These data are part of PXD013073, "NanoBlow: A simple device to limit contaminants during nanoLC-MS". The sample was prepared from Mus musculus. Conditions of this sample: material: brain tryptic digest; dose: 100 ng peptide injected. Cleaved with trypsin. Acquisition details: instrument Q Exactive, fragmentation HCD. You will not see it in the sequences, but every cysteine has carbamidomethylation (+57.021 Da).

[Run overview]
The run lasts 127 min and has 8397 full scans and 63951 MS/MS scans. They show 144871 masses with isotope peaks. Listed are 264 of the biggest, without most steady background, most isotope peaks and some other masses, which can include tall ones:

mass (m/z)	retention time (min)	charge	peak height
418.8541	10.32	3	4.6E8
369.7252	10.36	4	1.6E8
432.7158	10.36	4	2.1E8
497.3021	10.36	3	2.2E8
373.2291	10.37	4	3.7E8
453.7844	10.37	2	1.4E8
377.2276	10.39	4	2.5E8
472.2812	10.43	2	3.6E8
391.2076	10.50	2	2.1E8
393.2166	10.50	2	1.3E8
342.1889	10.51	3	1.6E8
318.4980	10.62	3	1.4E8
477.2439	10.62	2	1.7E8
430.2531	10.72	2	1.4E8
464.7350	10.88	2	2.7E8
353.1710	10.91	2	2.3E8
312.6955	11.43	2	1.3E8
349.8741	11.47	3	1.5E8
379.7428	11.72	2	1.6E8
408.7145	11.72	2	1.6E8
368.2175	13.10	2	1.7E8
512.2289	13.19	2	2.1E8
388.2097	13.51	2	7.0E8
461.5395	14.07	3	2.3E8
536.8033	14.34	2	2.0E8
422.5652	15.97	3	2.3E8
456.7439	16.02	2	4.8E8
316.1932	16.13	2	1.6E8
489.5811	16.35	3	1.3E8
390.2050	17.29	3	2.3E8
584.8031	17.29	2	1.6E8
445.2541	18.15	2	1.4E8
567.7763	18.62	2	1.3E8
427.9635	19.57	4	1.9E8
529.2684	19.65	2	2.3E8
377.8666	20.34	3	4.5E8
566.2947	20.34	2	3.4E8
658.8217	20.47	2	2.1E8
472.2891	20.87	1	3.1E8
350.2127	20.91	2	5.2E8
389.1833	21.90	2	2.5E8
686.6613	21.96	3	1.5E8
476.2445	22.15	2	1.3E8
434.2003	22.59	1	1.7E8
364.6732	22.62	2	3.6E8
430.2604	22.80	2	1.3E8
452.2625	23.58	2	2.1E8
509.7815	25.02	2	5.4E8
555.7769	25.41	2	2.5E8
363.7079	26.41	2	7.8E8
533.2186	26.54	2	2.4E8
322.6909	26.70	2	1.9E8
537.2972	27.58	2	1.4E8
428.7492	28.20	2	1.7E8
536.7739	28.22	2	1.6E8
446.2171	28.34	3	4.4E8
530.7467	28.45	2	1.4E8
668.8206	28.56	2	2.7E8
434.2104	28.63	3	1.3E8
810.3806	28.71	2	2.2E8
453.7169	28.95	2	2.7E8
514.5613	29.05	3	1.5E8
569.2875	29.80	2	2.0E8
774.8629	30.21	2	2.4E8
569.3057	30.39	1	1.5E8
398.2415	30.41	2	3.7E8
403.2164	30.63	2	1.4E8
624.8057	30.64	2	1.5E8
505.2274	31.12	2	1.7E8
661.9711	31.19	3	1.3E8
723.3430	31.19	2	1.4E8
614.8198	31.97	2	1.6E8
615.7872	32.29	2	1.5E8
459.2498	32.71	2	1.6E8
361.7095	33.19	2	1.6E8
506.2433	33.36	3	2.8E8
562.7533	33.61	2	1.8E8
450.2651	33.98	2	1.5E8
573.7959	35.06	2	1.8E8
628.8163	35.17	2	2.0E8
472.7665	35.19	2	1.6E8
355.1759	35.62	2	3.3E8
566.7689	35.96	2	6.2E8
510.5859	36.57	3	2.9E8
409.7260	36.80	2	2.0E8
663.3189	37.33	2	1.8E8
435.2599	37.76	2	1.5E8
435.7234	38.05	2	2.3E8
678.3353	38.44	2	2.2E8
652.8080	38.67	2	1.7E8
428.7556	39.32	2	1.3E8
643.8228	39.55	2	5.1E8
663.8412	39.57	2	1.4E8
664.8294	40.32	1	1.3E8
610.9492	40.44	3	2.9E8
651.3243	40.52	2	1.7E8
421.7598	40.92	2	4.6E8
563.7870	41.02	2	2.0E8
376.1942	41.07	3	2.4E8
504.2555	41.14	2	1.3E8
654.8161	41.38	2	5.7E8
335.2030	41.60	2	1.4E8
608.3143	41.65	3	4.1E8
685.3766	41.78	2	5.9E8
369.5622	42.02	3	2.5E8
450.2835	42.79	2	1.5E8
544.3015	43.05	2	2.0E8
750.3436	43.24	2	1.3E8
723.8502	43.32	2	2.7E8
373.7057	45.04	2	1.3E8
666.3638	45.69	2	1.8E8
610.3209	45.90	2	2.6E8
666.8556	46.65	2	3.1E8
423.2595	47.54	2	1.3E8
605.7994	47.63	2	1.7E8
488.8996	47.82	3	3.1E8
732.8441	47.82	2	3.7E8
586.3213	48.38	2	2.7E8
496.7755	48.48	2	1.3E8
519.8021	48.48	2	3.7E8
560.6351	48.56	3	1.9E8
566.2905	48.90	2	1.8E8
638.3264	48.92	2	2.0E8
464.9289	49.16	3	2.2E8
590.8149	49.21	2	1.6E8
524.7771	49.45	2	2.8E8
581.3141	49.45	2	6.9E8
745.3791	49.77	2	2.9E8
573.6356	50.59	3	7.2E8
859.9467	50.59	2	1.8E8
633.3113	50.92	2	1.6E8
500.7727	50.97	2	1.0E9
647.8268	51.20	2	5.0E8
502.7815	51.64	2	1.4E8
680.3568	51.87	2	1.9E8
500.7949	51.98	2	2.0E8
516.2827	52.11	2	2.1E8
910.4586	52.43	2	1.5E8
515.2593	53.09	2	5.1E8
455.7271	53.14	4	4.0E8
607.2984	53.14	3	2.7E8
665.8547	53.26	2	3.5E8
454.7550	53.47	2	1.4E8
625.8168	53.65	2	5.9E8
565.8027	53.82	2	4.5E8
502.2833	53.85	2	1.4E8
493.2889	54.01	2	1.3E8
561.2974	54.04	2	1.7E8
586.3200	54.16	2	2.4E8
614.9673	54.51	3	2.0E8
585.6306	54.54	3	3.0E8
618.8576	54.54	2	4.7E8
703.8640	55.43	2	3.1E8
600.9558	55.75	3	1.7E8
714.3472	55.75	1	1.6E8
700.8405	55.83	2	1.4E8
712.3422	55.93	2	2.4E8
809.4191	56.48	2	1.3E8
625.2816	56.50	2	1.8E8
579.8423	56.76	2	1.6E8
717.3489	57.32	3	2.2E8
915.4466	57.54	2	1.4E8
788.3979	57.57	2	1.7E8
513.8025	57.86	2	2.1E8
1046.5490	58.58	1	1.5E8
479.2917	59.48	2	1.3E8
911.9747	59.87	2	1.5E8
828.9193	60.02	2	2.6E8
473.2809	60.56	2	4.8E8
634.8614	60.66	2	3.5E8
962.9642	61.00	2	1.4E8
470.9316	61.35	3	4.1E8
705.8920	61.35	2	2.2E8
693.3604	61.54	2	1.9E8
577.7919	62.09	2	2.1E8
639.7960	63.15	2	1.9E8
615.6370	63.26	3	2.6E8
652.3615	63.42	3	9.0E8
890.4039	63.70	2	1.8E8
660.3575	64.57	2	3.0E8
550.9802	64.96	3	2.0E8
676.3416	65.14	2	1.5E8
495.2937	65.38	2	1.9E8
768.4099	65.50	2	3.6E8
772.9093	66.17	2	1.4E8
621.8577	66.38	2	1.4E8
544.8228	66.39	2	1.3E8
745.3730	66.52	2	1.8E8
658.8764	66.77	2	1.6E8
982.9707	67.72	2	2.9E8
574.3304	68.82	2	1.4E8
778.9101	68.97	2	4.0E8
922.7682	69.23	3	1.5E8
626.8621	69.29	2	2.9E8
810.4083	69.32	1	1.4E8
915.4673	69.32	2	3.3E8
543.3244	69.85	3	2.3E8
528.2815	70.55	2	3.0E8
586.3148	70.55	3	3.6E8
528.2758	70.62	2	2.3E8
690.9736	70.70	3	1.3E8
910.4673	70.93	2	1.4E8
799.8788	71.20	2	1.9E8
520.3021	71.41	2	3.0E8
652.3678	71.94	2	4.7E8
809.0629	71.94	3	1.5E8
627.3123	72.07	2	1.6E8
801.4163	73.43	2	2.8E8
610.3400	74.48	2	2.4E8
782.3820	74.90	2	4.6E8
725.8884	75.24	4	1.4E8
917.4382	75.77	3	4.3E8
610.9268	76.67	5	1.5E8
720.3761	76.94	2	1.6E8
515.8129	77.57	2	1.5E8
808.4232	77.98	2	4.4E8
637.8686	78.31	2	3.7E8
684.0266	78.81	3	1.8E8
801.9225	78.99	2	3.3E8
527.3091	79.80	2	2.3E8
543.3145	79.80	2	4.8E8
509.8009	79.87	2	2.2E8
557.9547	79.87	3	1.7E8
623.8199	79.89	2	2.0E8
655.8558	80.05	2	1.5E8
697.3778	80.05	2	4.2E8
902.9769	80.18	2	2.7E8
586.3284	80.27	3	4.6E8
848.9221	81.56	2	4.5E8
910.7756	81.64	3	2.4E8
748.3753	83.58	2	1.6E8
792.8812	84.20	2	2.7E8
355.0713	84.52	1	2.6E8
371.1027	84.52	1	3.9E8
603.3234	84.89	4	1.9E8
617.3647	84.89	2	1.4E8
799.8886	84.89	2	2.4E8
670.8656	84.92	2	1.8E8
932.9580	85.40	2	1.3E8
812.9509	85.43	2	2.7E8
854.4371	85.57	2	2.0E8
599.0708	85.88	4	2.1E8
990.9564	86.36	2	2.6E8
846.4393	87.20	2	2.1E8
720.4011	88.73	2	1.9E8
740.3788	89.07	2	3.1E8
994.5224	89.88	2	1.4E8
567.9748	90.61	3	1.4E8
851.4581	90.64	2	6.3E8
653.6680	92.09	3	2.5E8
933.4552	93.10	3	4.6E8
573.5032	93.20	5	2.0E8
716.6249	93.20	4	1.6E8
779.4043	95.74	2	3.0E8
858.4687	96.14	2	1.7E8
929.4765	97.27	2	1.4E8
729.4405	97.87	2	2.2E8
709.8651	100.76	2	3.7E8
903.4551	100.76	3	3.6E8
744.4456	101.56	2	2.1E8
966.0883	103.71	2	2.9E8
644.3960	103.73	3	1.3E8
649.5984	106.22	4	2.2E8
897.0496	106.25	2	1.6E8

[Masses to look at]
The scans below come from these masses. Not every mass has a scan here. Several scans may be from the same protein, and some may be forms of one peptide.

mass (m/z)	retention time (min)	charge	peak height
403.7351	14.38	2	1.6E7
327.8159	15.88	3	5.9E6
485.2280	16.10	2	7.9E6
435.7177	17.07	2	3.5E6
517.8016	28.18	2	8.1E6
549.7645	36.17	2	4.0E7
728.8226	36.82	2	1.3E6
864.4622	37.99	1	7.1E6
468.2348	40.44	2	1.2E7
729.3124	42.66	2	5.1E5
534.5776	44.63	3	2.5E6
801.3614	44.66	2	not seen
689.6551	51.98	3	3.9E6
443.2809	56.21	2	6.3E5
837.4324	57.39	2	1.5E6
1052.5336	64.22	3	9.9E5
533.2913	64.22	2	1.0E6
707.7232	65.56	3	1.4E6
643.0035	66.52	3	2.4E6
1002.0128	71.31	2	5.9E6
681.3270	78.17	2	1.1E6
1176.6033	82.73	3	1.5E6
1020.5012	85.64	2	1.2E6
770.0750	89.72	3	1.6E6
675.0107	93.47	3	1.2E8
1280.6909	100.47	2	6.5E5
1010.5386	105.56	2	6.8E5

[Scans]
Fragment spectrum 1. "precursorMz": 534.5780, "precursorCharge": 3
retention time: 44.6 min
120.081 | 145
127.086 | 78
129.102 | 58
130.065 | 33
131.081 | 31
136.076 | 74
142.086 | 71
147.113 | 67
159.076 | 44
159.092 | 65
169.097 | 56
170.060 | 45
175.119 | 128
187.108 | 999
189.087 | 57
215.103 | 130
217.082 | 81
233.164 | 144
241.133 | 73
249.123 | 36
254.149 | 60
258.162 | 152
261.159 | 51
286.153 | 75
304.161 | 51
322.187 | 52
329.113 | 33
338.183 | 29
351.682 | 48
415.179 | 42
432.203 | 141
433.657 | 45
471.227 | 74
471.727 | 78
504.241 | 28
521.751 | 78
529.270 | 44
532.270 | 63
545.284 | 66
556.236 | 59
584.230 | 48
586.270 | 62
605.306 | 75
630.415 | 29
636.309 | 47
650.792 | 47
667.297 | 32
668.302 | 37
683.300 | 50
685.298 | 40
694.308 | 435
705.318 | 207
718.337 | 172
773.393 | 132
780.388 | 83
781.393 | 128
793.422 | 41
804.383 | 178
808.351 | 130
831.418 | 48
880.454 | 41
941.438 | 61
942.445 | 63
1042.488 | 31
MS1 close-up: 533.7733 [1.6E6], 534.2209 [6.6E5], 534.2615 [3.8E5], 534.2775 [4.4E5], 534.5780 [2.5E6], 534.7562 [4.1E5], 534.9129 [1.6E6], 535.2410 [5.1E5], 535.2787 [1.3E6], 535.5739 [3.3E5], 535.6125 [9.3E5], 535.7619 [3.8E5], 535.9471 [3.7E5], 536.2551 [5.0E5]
Likeliest peptide: DVSEETHVCLPCR (prob. 99%)
Protein: Metabotropic glycine receptor (Gpr158, Q8C419)
Annotation:
175.119 y1+
187.108 a2+
189.087 int SE-CO
215.103 b2+
217.082 int SE
338.183 int THV
415.179 y3-NH3+
432.203 y3+
471.227 y7++
471.727 y7++ isotope
521.751 y8++
545.284 y4+
586.270 y9++
650.792 y10++
685.298 y11-H2O++
694.308 y11++
705.318 y5+
804.383 y6+
941.438 y7+
942.445 y7+ isotope
1042.488 y8+

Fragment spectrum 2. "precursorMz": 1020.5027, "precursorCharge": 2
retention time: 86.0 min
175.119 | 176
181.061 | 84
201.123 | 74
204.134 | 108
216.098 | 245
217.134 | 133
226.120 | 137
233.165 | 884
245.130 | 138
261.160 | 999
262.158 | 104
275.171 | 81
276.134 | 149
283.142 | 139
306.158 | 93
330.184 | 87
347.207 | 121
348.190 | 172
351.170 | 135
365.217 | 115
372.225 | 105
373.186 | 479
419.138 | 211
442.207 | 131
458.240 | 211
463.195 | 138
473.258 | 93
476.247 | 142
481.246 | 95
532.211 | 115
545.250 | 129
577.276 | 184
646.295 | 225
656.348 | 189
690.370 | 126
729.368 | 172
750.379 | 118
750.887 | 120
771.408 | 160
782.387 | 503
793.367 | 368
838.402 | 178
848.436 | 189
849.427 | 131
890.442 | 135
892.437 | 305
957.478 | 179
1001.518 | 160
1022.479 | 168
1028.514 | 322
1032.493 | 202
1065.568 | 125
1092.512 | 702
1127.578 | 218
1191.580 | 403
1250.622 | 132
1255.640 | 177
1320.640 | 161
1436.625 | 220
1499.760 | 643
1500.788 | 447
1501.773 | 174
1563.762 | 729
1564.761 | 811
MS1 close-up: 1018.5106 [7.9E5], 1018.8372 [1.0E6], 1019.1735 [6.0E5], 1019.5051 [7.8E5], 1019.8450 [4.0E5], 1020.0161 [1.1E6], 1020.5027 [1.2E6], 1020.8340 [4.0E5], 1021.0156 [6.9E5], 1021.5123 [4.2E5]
Likeliest peptide: FLSQPFQVAEVFTGHM[Oxidation]GK with an M+1 precursor (prob. 90%)
Protein: ATP synthase F(1) complex catalytic subunit beta, mitochondrial (Atp5f1b, P56480)
Annotation:
201.123 int LS
204.134 y2+
216.098 int SQ
217.134 int PF-CO
226.120 int QP
233.165 a2+
245.130 int PF
261.160 b2+
276.134 int FQ
330.184 b3-H2O+
348.190 b3+
351.170 y3+
373.186 int QPF
458.240 b4-H2O+
476.247 b4+
545.250 y5+
646.295 y6+
729.368 y7-CH4SO+
782.387 y14++
793.367 y7+
848.436 b7+
892.437 y8+
957.478 y9-CH4SO+
1001.518 b9-NH3+
1028.514 y10-CH4SO+
1092.512 y10+
1127.578 y11-CH4SO+
1191.580 y11+
1255.640 y12-CH4SO+
1499.760 y14-CH4SO+
1563.762 y14+
1564.761 y14+ isotope

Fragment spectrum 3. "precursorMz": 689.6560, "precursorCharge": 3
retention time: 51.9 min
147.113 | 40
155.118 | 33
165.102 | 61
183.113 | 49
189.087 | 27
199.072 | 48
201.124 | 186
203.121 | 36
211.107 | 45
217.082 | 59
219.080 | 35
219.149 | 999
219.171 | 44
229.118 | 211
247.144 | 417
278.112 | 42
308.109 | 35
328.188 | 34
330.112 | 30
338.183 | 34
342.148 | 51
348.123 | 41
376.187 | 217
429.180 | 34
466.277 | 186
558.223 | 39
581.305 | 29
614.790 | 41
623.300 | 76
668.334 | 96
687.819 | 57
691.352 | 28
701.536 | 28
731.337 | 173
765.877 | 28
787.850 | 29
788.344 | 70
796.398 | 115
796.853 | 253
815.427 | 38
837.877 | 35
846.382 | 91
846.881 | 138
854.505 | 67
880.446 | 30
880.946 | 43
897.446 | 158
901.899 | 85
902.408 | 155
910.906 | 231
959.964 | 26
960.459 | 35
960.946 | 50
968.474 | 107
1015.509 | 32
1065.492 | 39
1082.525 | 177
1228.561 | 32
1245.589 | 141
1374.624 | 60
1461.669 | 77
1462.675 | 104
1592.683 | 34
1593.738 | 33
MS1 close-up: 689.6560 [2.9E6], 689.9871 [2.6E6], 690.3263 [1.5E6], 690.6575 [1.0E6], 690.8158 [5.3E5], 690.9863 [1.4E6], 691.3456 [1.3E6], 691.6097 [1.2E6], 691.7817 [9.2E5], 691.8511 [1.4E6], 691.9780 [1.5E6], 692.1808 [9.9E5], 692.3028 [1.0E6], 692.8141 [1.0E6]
Likeliest peptide: [Acetyl]-AAYSWWRQPSWMVDNK (prob. 55%)
Protein: Leukemia inhibitory factor receptor (Lifr, P42703), if the peptide is right
Annotation:
147.113 y1+
376.187 y3+
731.337 b11++
787.850 b12-H2O++
788.344 b12-NH3++
796.853 b12++
837.877 b13-NH3++
846.382 b13++
846.881 b13++ isotope
960.946 b15++
1461.669 b11+
1462.675 b11+ isotope
1592.683 b12+

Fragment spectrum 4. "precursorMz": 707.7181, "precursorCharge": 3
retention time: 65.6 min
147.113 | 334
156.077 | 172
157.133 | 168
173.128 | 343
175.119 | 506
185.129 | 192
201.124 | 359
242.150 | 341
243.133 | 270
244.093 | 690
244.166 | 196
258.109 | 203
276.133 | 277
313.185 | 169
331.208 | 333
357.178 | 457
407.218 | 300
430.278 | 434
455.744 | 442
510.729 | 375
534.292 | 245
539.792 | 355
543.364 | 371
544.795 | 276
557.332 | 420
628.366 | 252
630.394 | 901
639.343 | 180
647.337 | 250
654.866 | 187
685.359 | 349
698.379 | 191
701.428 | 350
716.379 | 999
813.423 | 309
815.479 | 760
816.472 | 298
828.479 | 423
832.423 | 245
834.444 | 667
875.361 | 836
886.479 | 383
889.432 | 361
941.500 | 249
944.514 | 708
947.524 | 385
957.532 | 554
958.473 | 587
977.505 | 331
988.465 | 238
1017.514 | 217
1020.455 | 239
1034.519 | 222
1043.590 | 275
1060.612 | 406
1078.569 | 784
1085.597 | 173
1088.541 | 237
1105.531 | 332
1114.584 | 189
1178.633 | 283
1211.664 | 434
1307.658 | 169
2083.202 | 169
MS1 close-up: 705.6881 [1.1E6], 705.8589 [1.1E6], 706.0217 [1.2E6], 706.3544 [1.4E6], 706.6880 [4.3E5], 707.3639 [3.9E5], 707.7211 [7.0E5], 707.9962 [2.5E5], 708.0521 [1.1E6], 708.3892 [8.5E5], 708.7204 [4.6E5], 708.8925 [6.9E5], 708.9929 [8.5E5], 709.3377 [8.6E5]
Likeliest peptide: KGTVLCGPPPAVENASLVGVR (prob. 99%)
Protein: Neurocan core protein (Ncan, P55066)
Annotation:
175.119 y1+
331.208 y3+
407.218 b8++
430.278 y4+
455.744 b9++
539.792 b11++
543.364 y5+
630.394 y6+
654.866 y13++
701.428 y7+
716.379 b7+
813.423 b8+
815.479 y8+
944.514 y9+
1043.590 y10+
1078.569 b11+
1211.664 y12+

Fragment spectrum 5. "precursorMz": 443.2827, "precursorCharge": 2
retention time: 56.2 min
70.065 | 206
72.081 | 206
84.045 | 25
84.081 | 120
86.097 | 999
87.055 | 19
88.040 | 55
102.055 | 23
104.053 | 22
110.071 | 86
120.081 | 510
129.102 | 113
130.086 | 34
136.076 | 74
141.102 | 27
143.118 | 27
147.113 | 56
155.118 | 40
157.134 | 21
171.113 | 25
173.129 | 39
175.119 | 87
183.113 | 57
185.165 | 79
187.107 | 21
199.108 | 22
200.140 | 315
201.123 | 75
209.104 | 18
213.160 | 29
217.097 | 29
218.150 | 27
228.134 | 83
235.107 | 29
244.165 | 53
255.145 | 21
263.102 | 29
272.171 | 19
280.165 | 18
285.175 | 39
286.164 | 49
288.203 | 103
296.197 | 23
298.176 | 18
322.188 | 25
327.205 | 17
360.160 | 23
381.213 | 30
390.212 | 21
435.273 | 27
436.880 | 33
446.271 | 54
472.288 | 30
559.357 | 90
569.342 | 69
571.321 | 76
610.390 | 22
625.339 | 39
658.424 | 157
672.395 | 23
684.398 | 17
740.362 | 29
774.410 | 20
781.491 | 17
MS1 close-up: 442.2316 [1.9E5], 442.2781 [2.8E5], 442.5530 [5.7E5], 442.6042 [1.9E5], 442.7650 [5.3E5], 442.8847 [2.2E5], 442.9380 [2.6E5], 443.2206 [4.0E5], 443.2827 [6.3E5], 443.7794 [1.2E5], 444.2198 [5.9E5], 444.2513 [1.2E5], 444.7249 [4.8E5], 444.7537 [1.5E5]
Likeliest peptide: NIVISLAR (prob. 90%)
Protein: Huntingtin (Htt, P42859)
Annotation:
72.081 imm V
86.097 imm L/I
87.055 a1+
173.129 int IS-CO
175.119 y1+
183.113 int IS-H2O
185.165 int IV-CO
200.140 a2+
201.123 int IS
213.160 int IV
228.134 b2+
327.205 b3+
446.271 y4+
559.357 y5+
658.424 y6+

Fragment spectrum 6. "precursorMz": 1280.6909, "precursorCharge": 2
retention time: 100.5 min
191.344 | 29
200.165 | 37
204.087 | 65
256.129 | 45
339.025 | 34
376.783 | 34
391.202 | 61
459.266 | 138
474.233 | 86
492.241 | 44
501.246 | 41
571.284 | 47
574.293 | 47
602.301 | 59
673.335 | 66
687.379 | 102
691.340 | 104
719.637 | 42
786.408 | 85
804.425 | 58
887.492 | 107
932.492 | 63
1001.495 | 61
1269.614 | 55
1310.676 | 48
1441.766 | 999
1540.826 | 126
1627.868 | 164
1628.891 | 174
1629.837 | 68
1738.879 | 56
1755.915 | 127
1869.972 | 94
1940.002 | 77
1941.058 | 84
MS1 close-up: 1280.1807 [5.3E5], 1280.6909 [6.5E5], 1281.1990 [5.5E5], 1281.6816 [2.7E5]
Likeliest peptide: ESITRTSRAPAVATVGSICDLNLK with an M+1 precursor (prob. 45%); else LKFFQRPPPCPLFGVRGSSGGAGK (prob. 15%)
Protein: Filamin-B (Flnb, Q80X90), if the peptide is right
Annotation for the first candidate:
1001.495 y9-H2O+
1441.766 b14+
1540.826 b15+
1628.891 y16+
1940.002 b19-H2O+

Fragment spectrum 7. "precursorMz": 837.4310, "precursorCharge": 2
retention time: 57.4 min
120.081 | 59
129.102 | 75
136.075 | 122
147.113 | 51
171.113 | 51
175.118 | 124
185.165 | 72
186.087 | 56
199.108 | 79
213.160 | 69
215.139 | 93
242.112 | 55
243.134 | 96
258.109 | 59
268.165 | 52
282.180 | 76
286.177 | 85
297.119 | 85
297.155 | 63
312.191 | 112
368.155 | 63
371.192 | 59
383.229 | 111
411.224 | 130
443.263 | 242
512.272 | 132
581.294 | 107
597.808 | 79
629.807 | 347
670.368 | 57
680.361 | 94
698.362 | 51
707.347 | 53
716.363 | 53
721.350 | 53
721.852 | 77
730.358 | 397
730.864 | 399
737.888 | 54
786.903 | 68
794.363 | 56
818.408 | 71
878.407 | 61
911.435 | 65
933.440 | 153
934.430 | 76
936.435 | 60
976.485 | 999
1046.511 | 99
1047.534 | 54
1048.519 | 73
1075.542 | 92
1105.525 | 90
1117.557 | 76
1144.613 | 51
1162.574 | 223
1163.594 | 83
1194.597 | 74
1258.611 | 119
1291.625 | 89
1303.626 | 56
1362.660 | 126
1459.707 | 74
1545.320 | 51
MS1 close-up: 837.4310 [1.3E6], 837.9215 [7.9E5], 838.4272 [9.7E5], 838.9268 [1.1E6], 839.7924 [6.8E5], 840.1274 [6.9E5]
Likeliest peptide: TPLAESVPYGEAVANR (prob. 99%)
Protein: Protein phosphatase 1 regulatory subunit 21 (Ppp1r21, Q3TDD9)
Annotation:
136.075 imm Y
171.113 a2+
175.118 y1+
199.108 b2+
258.109 int GEA
282.180 int PLA
312.191 b3+
371.192 int EAVA
383.229 b4+
411.224 int PLAE
512.272 b5+
581.294 b6-H2O+
680.361 b7-H2O+
698.362 b7+
716.363 y7+
786.903 y15++
976.485 y9+
1075.542 y10+
1162.574 y11+
1291.625 y12+
1362.660 y13+

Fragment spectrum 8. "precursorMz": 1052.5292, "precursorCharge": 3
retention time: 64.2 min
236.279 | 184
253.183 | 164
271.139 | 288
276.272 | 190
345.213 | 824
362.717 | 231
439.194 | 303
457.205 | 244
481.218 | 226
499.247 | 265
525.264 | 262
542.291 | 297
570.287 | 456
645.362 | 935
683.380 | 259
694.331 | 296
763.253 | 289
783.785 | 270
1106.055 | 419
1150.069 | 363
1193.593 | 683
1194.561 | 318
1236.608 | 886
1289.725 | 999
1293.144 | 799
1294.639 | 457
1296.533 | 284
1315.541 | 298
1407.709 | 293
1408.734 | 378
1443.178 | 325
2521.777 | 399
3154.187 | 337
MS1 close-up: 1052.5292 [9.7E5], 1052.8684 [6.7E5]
Likeliest peptide: GAAAADLLSSSPESQHGGTQPPGGGQPLLQPTK with an M+1 precursor (prob. 55%)
Protein: Tyrosine-protein phosphatase non-receptor type 23 (Ptpn23, Q6PB44), if the peptide is right
Annotation:
271.139 b4+
345.213 y3+
439.194 b6-H2O+
457.205 b6+
542.291 a7+
570.287 b7+
645.362 y13++
683.380 b8+
1106.055 y22++
1236.608 y25++
1289.725 y13+
1293.144 y26++

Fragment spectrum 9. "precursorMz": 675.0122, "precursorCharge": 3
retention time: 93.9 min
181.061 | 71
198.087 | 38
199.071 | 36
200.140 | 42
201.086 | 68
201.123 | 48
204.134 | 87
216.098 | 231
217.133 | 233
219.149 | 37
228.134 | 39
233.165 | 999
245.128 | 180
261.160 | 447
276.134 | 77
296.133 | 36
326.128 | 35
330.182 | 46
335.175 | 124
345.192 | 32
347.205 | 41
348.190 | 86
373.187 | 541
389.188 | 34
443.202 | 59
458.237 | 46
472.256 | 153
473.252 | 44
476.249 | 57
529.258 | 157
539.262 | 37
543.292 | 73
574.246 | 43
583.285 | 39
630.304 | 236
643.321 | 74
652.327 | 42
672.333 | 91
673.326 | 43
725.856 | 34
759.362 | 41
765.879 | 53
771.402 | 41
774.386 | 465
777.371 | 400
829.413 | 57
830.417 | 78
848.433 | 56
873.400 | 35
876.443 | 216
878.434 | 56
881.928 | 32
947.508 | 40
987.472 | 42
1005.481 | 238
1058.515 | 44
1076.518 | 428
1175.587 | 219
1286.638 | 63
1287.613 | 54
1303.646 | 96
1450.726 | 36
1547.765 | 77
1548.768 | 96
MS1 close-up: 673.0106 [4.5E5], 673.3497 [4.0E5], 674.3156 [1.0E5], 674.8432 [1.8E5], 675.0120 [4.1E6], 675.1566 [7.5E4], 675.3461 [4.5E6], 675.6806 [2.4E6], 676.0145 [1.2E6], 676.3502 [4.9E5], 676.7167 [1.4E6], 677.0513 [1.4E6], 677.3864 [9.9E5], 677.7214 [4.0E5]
Likeliest peptide: FLSQPFQVAEVFTGHMGK (prob. 99%)
Protein: ATP synthase F(1) complex catalytic subunit beta, mitochondrial (Atp5f1b, P56480)
Annotation:
198.087 int SQ-H2O
200.140 int QV-CO
201.086 int AE
201.123 int LS
204.134 y2+
216.098 int SQ
217.133 int PF-CO
228.134 int QV
233.165 a2+
245.128 int PF
261.160 b2+
276.134 int FQ
296.133 int TGH
326.128 int GHM
330.182 b3-H2O+
335.175 y3+
348.190 b3+
373.187 int QPF
389.188 y7++
443.202 int FTGH
458.237 b4-H2O+
472.256 int PFQV
476.249 b4+
529.258 y5+
543.292 int PFQVA
630.304 y6+
643.321 y12-H2O++
652.327 y12++
672.333 int PFQVAE
725.856 y13++
759.362 y7-H2O+
765.879 y14-NH3++
774.386 y14++
777.371 y7+
829.413 y15-H2O++
830.417 b7-H2O+
848.433 b7+
876.443 y8+
881.928 y16++
947.508 b8+
987.472 y9-H2O+
1005.481 y9+
1058.515 y10-H2O+
1076.518 y10+
1175.587 y11+
1303.646 y12+
1450.726 y13+
1547.765 y14+
1548.768 y14+ isotope

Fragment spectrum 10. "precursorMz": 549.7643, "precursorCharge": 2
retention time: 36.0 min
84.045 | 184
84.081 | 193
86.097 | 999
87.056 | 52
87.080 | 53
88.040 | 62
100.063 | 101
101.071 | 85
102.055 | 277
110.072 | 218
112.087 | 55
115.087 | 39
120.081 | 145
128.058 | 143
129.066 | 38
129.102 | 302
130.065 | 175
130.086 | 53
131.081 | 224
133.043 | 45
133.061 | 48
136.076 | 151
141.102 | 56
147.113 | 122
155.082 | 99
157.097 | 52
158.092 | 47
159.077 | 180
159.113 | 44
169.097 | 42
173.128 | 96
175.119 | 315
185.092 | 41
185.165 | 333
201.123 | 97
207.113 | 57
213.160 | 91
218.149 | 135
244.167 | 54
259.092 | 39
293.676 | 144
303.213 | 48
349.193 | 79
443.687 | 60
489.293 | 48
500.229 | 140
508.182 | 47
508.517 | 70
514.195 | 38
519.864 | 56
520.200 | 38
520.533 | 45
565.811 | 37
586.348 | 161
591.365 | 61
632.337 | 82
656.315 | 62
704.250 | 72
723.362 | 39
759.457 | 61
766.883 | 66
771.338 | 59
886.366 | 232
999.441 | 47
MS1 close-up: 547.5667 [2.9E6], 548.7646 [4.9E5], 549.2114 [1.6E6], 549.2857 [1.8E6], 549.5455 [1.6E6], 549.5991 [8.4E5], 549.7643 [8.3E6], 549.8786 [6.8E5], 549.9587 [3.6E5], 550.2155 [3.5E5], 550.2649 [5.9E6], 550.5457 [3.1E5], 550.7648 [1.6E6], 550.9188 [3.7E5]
Likeliest peptide: VLDDTNHER (prob. 99%)
Protein: 2',3'-cyclic-nucleotide 3'-phosphodiesterase (Cnp, P16330)
Annotation:
84.045 imm E-H2O
86.097 imm L/I
87.056 imm N
88.040 imm D
102.055 imm E
110.072 imm H
112.087 imm R-NH3
158.092 y1-NH3+
175.119 y1+
185.165 a2+
213.160 b2+
443.687 y7++
500.229 y8++
656.315 y5+
771.338 y6+
886.366 y7+
999.441 y8+

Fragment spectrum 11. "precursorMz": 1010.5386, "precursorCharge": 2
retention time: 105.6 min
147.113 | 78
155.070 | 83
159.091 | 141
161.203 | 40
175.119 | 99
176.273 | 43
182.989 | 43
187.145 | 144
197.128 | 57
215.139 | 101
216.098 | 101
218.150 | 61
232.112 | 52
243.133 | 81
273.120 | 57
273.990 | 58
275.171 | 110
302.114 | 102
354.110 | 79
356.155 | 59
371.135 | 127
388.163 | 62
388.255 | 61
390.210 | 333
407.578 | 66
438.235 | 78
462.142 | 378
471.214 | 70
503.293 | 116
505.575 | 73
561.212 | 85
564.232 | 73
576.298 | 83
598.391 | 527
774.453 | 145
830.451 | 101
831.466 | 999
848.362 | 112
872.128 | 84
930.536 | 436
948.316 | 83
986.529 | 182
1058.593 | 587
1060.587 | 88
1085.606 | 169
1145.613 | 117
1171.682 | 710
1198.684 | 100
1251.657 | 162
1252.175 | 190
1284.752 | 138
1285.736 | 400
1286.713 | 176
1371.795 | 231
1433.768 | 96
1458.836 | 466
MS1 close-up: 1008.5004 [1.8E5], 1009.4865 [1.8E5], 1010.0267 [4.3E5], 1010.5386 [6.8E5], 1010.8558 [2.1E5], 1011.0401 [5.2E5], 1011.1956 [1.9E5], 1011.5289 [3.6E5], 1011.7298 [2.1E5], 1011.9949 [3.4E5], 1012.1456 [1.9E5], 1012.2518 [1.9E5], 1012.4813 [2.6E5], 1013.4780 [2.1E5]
Likeliest peptide: TLTGNTFSLVDCIPLLQK (prob. 99%)
Protein: Huntingtin (Htt, P42859)
Annotation:
147.113 y1+
187.145 a2+
197.128 b2-H2O+
215.139 b2+
273.120 int TGN
275.171 y2+
388.255 y3+
598.391 y5+
986.529 y8+
1085.606 y9+
1198.684 y10+

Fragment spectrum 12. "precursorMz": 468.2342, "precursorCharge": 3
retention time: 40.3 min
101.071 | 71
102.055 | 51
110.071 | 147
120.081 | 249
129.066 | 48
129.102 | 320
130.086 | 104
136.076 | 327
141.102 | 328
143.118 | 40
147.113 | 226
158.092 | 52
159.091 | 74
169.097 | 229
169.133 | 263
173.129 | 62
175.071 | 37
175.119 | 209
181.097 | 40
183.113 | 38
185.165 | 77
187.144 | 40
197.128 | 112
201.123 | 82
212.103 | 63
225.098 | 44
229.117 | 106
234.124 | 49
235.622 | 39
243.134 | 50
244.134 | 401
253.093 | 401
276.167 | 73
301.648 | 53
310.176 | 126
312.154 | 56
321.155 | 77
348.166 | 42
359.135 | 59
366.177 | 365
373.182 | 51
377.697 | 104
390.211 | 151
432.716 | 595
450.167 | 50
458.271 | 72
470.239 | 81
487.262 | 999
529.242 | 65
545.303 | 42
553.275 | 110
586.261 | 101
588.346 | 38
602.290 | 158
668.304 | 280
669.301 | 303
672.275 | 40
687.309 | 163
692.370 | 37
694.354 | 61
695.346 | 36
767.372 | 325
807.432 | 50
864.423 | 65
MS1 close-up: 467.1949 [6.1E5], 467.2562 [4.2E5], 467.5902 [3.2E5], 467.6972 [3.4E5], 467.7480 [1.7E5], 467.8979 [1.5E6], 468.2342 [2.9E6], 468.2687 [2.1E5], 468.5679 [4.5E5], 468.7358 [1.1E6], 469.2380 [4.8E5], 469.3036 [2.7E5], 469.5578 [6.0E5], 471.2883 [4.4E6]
Likeliest peptide: no reliable match

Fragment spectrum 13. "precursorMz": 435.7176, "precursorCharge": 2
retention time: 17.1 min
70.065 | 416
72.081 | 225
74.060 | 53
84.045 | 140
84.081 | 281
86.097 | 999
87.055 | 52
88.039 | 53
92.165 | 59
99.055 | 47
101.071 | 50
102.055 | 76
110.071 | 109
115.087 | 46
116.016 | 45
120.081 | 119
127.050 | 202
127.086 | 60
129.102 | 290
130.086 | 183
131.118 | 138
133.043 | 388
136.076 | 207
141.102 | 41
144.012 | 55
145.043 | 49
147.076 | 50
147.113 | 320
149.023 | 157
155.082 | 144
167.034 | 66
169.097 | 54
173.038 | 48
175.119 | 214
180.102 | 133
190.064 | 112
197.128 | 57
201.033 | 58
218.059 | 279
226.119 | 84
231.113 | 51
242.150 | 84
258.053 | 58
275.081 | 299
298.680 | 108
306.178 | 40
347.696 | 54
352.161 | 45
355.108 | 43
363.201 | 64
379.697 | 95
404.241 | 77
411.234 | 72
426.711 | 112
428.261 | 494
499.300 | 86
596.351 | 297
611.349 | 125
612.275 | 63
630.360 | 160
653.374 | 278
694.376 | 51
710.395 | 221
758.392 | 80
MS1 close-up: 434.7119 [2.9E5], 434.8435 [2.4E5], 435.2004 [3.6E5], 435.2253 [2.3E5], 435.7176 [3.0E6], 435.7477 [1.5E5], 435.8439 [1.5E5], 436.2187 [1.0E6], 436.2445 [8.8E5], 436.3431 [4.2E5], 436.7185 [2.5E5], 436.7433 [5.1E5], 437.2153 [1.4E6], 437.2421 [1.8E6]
Likeliest peptide: CGGPAPGVR (prob. 99%)
Protein: Neurocan core protein (Ncan, P55066)
Annotation:
70.065 imm P
72.081 imm V
133.043 a1+
175.119 y1+
190.064 a2+
218.059 b2+
226.119 int GPA
275.081 b3+
298.680 y6++
411.234 y4-NH3+
426.711 precursor-H2O++
428.261 y4+
499.300 y5+
596.351 y6+
653.374 y7+
710.395 y8+

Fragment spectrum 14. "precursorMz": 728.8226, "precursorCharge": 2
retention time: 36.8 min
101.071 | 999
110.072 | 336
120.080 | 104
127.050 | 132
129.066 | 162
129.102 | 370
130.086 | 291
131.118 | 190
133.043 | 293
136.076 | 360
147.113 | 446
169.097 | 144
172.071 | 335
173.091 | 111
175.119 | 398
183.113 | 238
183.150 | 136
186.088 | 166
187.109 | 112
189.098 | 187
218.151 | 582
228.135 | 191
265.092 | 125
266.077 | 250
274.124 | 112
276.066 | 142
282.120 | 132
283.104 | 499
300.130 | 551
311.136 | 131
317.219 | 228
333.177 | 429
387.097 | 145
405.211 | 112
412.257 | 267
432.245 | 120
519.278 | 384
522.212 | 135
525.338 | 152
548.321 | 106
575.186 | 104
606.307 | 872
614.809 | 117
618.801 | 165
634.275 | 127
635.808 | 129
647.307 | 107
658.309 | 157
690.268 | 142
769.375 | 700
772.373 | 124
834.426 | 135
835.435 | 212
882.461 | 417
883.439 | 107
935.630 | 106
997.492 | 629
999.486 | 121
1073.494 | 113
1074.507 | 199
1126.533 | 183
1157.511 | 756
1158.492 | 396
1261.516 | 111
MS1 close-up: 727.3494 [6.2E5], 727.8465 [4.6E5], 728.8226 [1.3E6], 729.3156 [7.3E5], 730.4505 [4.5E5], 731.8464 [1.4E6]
Likeliest peptide: NGQCDLYSSVDAK (prob. 99%)
Protein: Glutamate receptor ionotropic, delta-2 (Grid2, Q61625)
Annotation:
101.071 imm Q
129.102 y1-H2O+
130.086 y1-NH3+
133.043 imm C(cam)
136.076 imm Y
147.113 y1+
169.097 int SV-H2O
172.071 b2+
186.088 int GQ
187.109 int SV
218.151 y2+
276.066 int CD
282.120 b3-H2O+
283.104 b3-NH3+
300.130 b3+
333.177 y3+
432.245 y4+
519.278 y5+
575.186 b5+
606.307 y6+
634.275 y11-H2O++
769.375 y7+
882.461 y8+
997.492 y9+
1157.511 y10+

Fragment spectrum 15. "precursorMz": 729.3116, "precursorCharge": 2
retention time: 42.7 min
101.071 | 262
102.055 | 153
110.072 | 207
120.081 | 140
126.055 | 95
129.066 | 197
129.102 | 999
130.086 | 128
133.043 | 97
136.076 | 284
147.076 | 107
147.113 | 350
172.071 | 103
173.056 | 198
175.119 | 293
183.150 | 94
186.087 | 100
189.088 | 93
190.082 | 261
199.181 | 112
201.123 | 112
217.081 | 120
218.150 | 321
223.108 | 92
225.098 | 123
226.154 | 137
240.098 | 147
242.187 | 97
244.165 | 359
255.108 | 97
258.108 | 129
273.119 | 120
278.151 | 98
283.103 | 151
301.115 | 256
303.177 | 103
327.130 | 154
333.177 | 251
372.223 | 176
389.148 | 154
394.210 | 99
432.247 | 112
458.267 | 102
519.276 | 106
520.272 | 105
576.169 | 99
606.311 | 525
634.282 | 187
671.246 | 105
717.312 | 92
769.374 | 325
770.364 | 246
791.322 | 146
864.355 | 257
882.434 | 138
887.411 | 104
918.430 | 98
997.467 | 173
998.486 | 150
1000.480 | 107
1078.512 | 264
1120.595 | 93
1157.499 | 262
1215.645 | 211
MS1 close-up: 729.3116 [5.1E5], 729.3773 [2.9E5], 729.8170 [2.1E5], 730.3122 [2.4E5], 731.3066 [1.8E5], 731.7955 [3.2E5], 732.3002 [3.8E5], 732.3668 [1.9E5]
Compared with scan 14, the neutral mass is about 0.98 Da heavier. The peaks in common include that scan's y1+, y2+, y3+, y4+, y5+, y6+, y7+ and y10+. Shifted by that mass: that scan's b2+ to 173.056, b3+ to 301.115, b5+ to 576.169.
Likeliest peptide: N[Deamidated]GQCDLYSSVDAK (prob. 95%)
Protein: Glutamate receptor ionotropic, delta-2 (Grid2, Q61625)
Annotation:
101.071 imm Q
129.102 y1-H2O+
130.086 y1-NH3+
133.043 imm C(cam)
136.076 imm Y
147.113 y1+
173.056 b2+
201.123 y2-NH3+
218.150 y2+
273.119 a3+
283.103 b3-H2O+
301.115 b3+
333.177 y3+
389.148 int CDL
432.247 y4+
519.276 y5+
576.169 b5+
606.311 y6+
634.282 y11-H2O++
671.246 b6-H2O+
769.374 y7+
1157.499 y10+

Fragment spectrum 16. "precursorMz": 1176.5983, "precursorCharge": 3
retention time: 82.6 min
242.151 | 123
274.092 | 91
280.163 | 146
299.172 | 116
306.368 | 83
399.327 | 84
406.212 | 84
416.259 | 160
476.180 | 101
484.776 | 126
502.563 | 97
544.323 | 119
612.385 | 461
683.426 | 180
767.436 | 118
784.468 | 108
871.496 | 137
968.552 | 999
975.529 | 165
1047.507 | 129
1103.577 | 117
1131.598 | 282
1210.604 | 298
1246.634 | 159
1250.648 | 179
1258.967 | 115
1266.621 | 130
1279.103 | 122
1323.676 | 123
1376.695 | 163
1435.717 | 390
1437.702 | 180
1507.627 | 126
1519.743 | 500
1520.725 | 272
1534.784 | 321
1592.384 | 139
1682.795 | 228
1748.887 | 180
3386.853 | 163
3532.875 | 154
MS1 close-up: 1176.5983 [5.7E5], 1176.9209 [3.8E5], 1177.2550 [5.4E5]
Likeliest peptide: VQAINQLGSSPDPQPVTLYSGEDYPSTAPVIQR (prob. 90%)
Protein: Neural cell adhesion molecule L1-like protein (Chl1, P70232)
Annotation:
242.151 int QL
299.172 b3+
416.259 y3+
484.776 y9++
612.385 y5+
683.426 y6+
767.436 b7+
784.468 y7+
871.496 y8+
968.552 y9+
1131.598 y10+
1210.604 b12+
1246.634 y11+
1435.717 b14+
1437.702 y27++
1519.743 y14+
1682.795 y15+

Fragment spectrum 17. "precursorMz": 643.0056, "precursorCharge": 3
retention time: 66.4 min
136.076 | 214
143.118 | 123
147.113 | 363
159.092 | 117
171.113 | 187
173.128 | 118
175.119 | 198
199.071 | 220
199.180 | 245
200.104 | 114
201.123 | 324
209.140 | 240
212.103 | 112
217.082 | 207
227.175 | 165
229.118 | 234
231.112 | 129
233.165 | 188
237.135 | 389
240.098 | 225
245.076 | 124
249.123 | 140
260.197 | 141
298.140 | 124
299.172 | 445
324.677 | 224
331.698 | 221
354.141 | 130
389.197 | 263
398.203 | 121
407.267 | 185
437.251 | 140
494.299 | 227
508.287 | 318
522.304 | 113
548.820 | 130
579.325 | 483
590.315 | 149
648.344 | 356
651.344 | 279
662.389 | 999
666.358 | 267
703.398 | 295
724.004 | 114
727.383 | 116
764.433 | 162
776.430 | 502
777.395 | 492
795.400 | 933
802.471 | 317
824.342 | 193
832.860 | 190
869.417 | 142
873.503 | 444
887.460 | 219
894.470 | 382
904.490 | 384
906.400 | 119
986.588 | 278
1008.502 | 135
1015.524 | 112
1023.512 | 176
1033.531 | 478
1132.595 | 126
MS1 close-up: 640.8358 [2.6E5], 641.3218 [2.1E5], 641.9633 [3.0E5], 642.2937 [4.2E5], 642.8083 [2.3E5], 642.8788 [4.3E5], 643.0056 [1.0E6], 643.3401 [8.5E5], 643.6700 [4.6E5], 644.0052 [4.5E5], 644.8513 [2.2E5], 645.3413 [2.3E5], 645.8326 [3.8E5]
Likeliest peptide: HVSIAASEVEQNPASFLK (prob. 99%)
Protein: Metabotropic glycine receptor (Gpr158, Q8C419)
Annotation:
147.113 y1+
173.128 int SI-CO
199.071 int SE-H2O
201.123 int SI
209.140 a2+
212.103 int NP
217.082 int SE
229.118 int EV
237.135 b2+
260.197 y2+
324.677 b7-H2O++
331.698 y6++
389.197 b8-H2O++
398.203 b8++
407.267 y3+
437.251 b4+
494.299 y4+
508.287 b5+
579.325 b6+
648.344 b7-H2O+
662.389 y6+
666.358 b7+
776.430 y7+
777.395 b8-H2O+
795.400 b8+
887.460 y8-NH3+
894.470 b9+
904.490 y8+
1015.524 y9-H2O+
1023.512 b10+
1033.531 y9+
1132.595 y10+

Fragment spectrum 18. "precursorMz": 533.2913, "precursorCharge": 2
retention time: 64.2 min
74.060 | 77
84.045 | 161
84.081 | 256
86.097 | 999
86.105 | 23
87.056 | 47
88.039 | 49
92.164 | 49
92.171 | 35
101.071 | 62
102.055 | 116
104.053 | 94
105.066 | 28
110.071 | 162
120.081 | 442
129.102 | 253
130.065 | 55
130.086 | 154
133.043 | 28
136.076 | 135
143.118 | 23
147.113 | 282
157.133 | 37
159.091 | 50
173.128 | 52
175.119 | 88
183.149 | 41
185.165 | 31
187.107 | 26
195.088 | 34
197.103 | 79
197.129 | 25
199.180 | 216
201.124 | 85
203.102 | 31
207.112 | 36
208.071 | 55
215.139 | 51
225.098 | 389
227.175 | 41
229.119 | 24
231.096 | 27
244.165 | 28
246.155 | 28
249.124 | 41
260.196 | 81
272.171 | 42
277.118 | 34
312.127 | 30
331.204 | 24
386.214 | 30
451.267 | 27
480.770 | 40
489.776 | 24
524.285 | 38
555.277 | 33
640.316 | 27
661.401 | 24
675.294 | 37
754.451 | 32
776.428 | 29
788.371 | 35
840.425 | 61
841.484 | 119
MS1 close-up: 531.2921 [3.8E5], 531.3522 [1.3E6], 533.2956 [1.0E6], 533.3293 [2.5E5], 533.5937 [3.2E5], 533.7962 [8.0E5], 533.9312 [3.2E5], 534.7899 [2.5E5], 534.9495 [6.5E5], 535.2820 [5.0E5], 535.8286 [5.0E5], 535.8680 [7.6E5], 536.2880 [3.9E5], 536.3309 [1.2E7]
Likeliest peptide: SHSFFSLLK (prob. 98%)
Protein: APC membrane recruitment protein 2 (Amer2, Q8CCJ4)
Annotation:
84.081 imm K-NH3
86.097 imm L/I
110.071 imm H
120.081 imm F
129.102 y1-H2O+
130.086 y1-NH3+
147.113 y1+
173.128 int SL-CO
197.103 a2+
199.180 int LL-CO
201.124 int SL
225.098 b2+
227.175 int LL
260.196 y2+
312.127 b3+
480.770 y8-H2O++
489.776 y8++
524.285 precursor-H2O++
675.294 b6-H2O+
754.451 y6+
788.371 b7-H2O+
841.484 y7+

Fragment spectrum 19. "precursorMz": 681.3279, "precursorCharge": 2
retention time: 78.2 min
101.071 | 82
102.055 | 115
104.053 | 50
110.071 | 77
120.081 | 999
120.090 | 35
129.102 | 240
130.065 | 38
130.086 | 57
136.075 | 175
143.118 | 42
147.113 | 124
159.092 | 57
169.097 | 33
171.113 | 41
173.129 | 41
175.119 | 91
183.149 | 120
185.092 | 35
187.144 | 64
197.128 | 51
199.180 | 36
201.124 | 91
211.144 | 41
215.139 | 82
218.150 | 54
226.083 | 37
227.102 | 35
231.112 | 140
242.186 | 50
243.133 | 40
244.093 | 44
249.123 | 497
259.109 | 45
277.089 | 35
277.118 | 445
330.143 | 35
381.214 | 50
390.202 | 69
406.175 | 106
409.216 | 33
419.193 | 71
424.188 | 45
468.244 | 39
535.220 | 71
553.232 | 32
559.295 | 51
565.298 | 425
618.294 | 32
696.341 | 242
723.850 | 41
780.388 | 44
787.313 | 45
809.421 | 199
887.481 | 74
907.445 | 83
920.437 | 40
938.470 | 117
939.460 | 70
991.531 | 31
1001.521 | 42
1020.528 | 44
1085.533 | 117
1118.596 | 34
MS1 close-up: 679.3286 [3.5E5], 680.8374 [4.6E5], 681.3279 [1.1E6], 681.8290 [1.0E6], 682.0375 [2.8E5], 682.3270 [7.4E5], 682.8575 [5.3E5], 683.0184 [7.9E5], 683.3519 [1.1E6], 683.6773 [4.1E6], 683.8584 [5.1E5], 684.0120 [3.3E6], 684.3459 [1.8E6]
Likeliest peptide: EFFEIMPSYAK (prob. 99%)
Protein: Propionyl-CoA carboxylase beta chain, mitochondrial (Pccb, Q99MN9)
Annotation:
102.055 a1+
104.053 imm M
120.081 imm F
129.102 y1-H2O+
130.086 y1-NH3+
136.075 imm Y
147.113 y1+
185.092 int PS
201.124 y2-NH3+
215.139 int EI-CO
218.150 y2+
243.133 int EI
249.123 a2+
259.109 b2-H2O+
277.118 b2+
381.214 y3+
390.202 int FEI
406.175 b3-H2O+
419.193 int PSYA
424.188 b3+
468.244 y4+
535.220 b4-H2O+
553.232 b4+
565.298 y5+
696.341 y6+
809.421 y7+
938.470 y8+
1085.533 y9+

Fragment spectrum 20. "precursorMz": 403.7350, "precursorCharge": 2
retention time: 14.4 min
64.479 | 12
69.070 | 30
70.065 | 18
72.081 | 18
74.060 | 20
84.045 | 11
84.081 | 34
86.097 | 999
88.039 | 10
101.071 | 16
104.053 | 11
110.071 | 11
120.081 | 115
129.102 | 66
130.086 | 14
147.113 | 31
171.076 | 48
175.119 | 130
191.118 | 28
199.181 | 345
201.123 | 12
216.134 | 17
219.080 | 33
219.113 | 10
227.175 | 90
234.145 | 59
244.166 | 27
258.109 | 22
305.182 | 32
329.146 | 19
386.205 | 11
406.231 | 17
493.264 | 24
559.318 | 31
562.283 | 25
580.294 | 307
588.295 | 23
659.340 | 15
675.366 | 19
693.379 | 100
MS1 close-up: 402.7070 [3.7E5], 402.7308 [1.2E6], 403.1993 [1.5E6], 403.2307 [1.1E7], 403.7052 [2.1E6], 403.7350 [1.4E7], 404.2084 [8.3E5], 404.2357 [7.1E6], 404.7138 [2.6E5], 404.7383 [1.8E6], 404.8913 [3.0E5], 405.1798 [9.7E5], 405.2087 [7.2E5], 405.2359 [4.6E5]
Likeliest peptide: ILSSTASK (prob. 99%)
Protein: Alpha-internexin (Ina, P46660)
Annotation:
74.060 imm T
84.081 imm K-NH3
86.097 imm L/I
129.102 y1-H2O+
130.086 y1-NH3+
147.113 y1+
199.181 a2+
201.123 int LS
216.134 y2-H2O+
227.175 b2+
234.145 y2+
305.182 y3+
406.231 y4+
493.264 y5+
562.283 y6-H2O+
580.294 y6+
675.366 y7-H2O+
693.379 y7+

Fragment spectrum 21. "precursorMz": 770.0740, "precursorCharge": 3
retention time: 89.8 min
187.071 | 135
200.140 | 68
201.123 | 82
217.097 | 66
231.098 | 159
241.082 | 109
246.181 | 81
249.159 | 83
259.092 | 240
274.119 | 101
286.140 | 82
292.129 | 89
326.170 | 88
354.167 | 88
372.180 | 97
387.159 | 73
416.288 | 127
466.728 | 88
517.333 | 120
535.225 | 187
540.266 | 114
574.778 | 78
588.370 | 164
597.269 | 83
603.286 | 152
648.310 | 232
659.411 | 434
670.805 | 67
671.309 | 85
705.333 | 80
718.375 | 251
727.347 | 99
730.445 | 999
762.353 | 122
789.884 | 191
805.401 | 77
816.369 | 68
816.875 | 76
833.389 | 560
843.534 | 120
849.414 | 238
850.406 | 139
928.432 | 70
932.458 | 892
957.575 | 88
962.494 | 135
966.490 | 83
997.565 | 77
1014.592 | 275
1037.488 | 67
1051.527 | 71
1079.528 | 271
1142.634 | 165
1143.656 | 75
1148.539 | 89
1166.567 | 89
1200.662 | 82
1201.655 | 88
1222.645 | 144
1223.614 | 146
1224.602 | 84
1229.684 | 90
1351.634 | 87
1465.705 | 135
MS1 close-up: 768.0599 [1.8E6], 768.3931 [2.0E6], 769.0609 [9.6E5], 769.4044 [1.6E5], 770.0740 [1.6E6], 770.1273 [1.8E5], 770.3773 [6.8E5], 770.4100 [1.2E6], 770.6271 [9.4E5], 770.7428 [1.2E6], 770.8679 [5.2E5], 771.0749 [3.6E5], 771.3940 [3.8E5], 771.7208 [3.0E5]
Likeliest peptide: EQAS[Dehydrated]HLGGAVFSGAGNIAAATGLVK (prob. 70%); else E[Dehydrated]QASHLGGAVFSGAGNIAAATGLVK (prob. 10%)
Protein: Beta-synuclein (Sncb, Q91ZZ3), if the peptide is right
Annotation for the first candidate:
241.082 b2-NH3+
246.181 y2+
274.119 int FSG-H2O
292.129 int FSG
416.288 y4+
466.728 b10++
517.333 y5+
535.225 b5+
540.266 b11++
574.778 b12-H2O++
588.370 y6+
603.286 b13-H2O++
648.310 b6+
659.411 y7+
705.333 b7+
730.445 y8+
762.353 b8+
789.884 b17++
816.369 b9-NH3+
833.389 b9+
843.534 y9+
932.458 b10+
957.575 y10+
997.565 y11-NH3+
1014.592 y11+
1051.527 a11+
1079.528 b11+
1148.539 b12-H2O+
1166.567 b12+
1229.684 y14+
1351.634 b15+

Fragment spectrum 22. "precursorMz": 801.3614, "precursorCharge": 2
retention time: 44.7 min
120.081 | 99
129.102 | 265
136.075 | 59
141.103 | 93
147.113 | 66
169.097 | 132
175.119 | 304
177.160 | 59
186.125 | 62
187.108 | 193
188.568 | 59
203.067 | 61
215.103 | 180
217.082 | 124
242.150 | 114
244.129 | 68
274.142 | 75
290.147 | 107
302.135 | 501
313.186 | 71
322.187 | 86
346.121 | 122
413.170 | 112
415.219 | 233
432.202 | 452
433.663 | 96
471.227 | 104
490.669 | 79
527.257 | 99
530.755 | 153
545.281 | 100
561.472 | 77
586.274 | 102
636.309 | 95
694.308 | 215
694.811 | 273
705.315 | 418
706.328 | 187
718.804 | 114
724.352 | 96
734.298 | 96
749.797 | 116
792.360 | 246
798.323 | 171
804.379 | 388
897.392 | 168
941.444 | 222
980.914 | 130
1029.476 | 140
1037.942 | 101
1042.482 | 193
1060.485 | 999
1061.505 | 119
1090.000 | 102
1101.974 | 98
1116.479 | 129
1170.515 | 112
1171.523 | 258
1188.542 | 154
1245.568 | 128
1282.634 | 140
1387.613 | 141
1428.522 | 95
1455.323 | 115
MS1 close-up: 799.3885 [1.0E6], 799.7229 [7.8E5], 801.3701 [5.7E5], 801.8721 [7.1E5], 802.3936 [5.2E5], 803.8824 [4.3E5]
Same neutral mass as scan 1, in a different charge state and at about the same time. The peaks in common include scan 1's y4+, y5+, y6+, y7+, y7++, y8+, y9++ and y11++.
Likeliest peptide: DVSEETHVCLPCR (prob. 99%)
Protein: Metabotropic glycine receptor (Gpr158, Q8C419)
Annotation:
175.119 y1+
187.108 a2+
215.103 b2+
217.082 int SE
274.142 a3+
302.135 b3+
413.170 b4-H2O+
432.202 y3+
471.227 y7++
545.281 y4+
586.274 y9++
694.308 y11++
694.811 y11++ isotope
705.315 y5+
792.360 precursor-H2O++
798.323 b7+
804.379 y6+
897.392 b8+
941.444 y7+
1042.482 y8+
1170.515 b10+
1171.523 y9+
1387.613 y11+

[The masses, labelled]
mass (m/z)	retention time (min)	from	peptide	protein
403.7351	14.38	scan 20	ILSSTASK	Ina
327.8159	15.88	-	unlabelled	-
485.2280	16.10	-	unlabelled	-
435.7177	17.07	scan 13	CGGPAPGVR	Ncan
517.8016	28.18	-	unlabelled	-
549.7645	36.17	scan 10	VLDDTNHER	Cnp
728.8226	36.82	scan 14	NGQCDLYSSVDAK	Grid2
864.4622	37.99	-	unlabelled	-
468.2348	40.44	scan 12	unlabelled	-
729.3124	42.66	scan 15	N[Deamidated]GQCDLYSSVDAK	Grid2
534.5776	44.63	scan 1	DVSEETHVCLPCR	Gpr158
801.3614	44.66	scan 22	DVSEETHVCLPCR	Gpr158
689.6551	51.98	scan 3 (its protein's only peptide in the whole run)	[Acetyl]-AAYSWWRQPSWMVDNK (uncertain)	Lifr, if the peptide is right (rests on one peptide)
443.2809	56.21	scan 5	NIVISLAR	Htt
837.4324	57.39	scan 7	TPLAESVPYGEAVANR	Ppp1r21
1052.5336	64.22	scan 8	GAAAADLLSSSPESQHGGTQPPGGGQPLLQPTK with an M+1 precursor (uncertain)	Ptpn23, if the peptide is right
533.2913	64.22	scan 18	SHSFFSLLK	Amer2
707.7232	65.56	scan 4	KGTVLCGPPPAVENASLVGVR	Ncan
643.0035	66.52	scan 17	HVSIAASEVEQNPASFLK	Gpr158
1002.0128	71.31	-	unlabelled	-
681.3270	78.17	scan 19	EFFEIMPSYAK	Pccb
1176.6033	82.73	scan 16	VQAINQLGSSPDPQPVTLYSGEDYPSTAPVIQR	Chl1
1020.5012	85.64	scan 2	FLSQPFQVAEVFTGHM[Oxidation]GK with an M+1 precursor	Atp5f1b
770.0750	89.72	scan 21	EQAS[Dehydrated]HLGGAVFSGAGNIAAATGLVK (uncertain)	Sncb, if the peptide is right
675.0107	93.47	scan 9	FLSQPFQVAEVFTGHMGK	Atp5f1b
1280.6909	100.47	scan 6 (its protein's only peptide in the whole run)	ESITRTSRAPAVATVGSICDLNLK with an M+1 precursor (only a guess)	Flnb, if the peptide is right (rests on one peptide)
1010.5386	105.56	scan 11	TLTGNTFSLVDCIPLLQK	Htt

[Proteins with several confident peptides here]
- Scans 1, 17 and 22: 2 peptides of Metabotropic glycine receptor (Gpr158, Q8C419). These scans cover residues 384-396 and 1022-1039 of its 1200 residues.
- Scans 4 and 13: 2 peptides of Neurocan core protein (Ncan, P55066). These scans cover residues 324-332 and 1162-1182 of its 1268 residues.
- Scans 5 and 11: 2 peptides of Huntingtin (Htt, P42859). These scans cover residues 776-793 and 2371-2378 of its 3119 residues.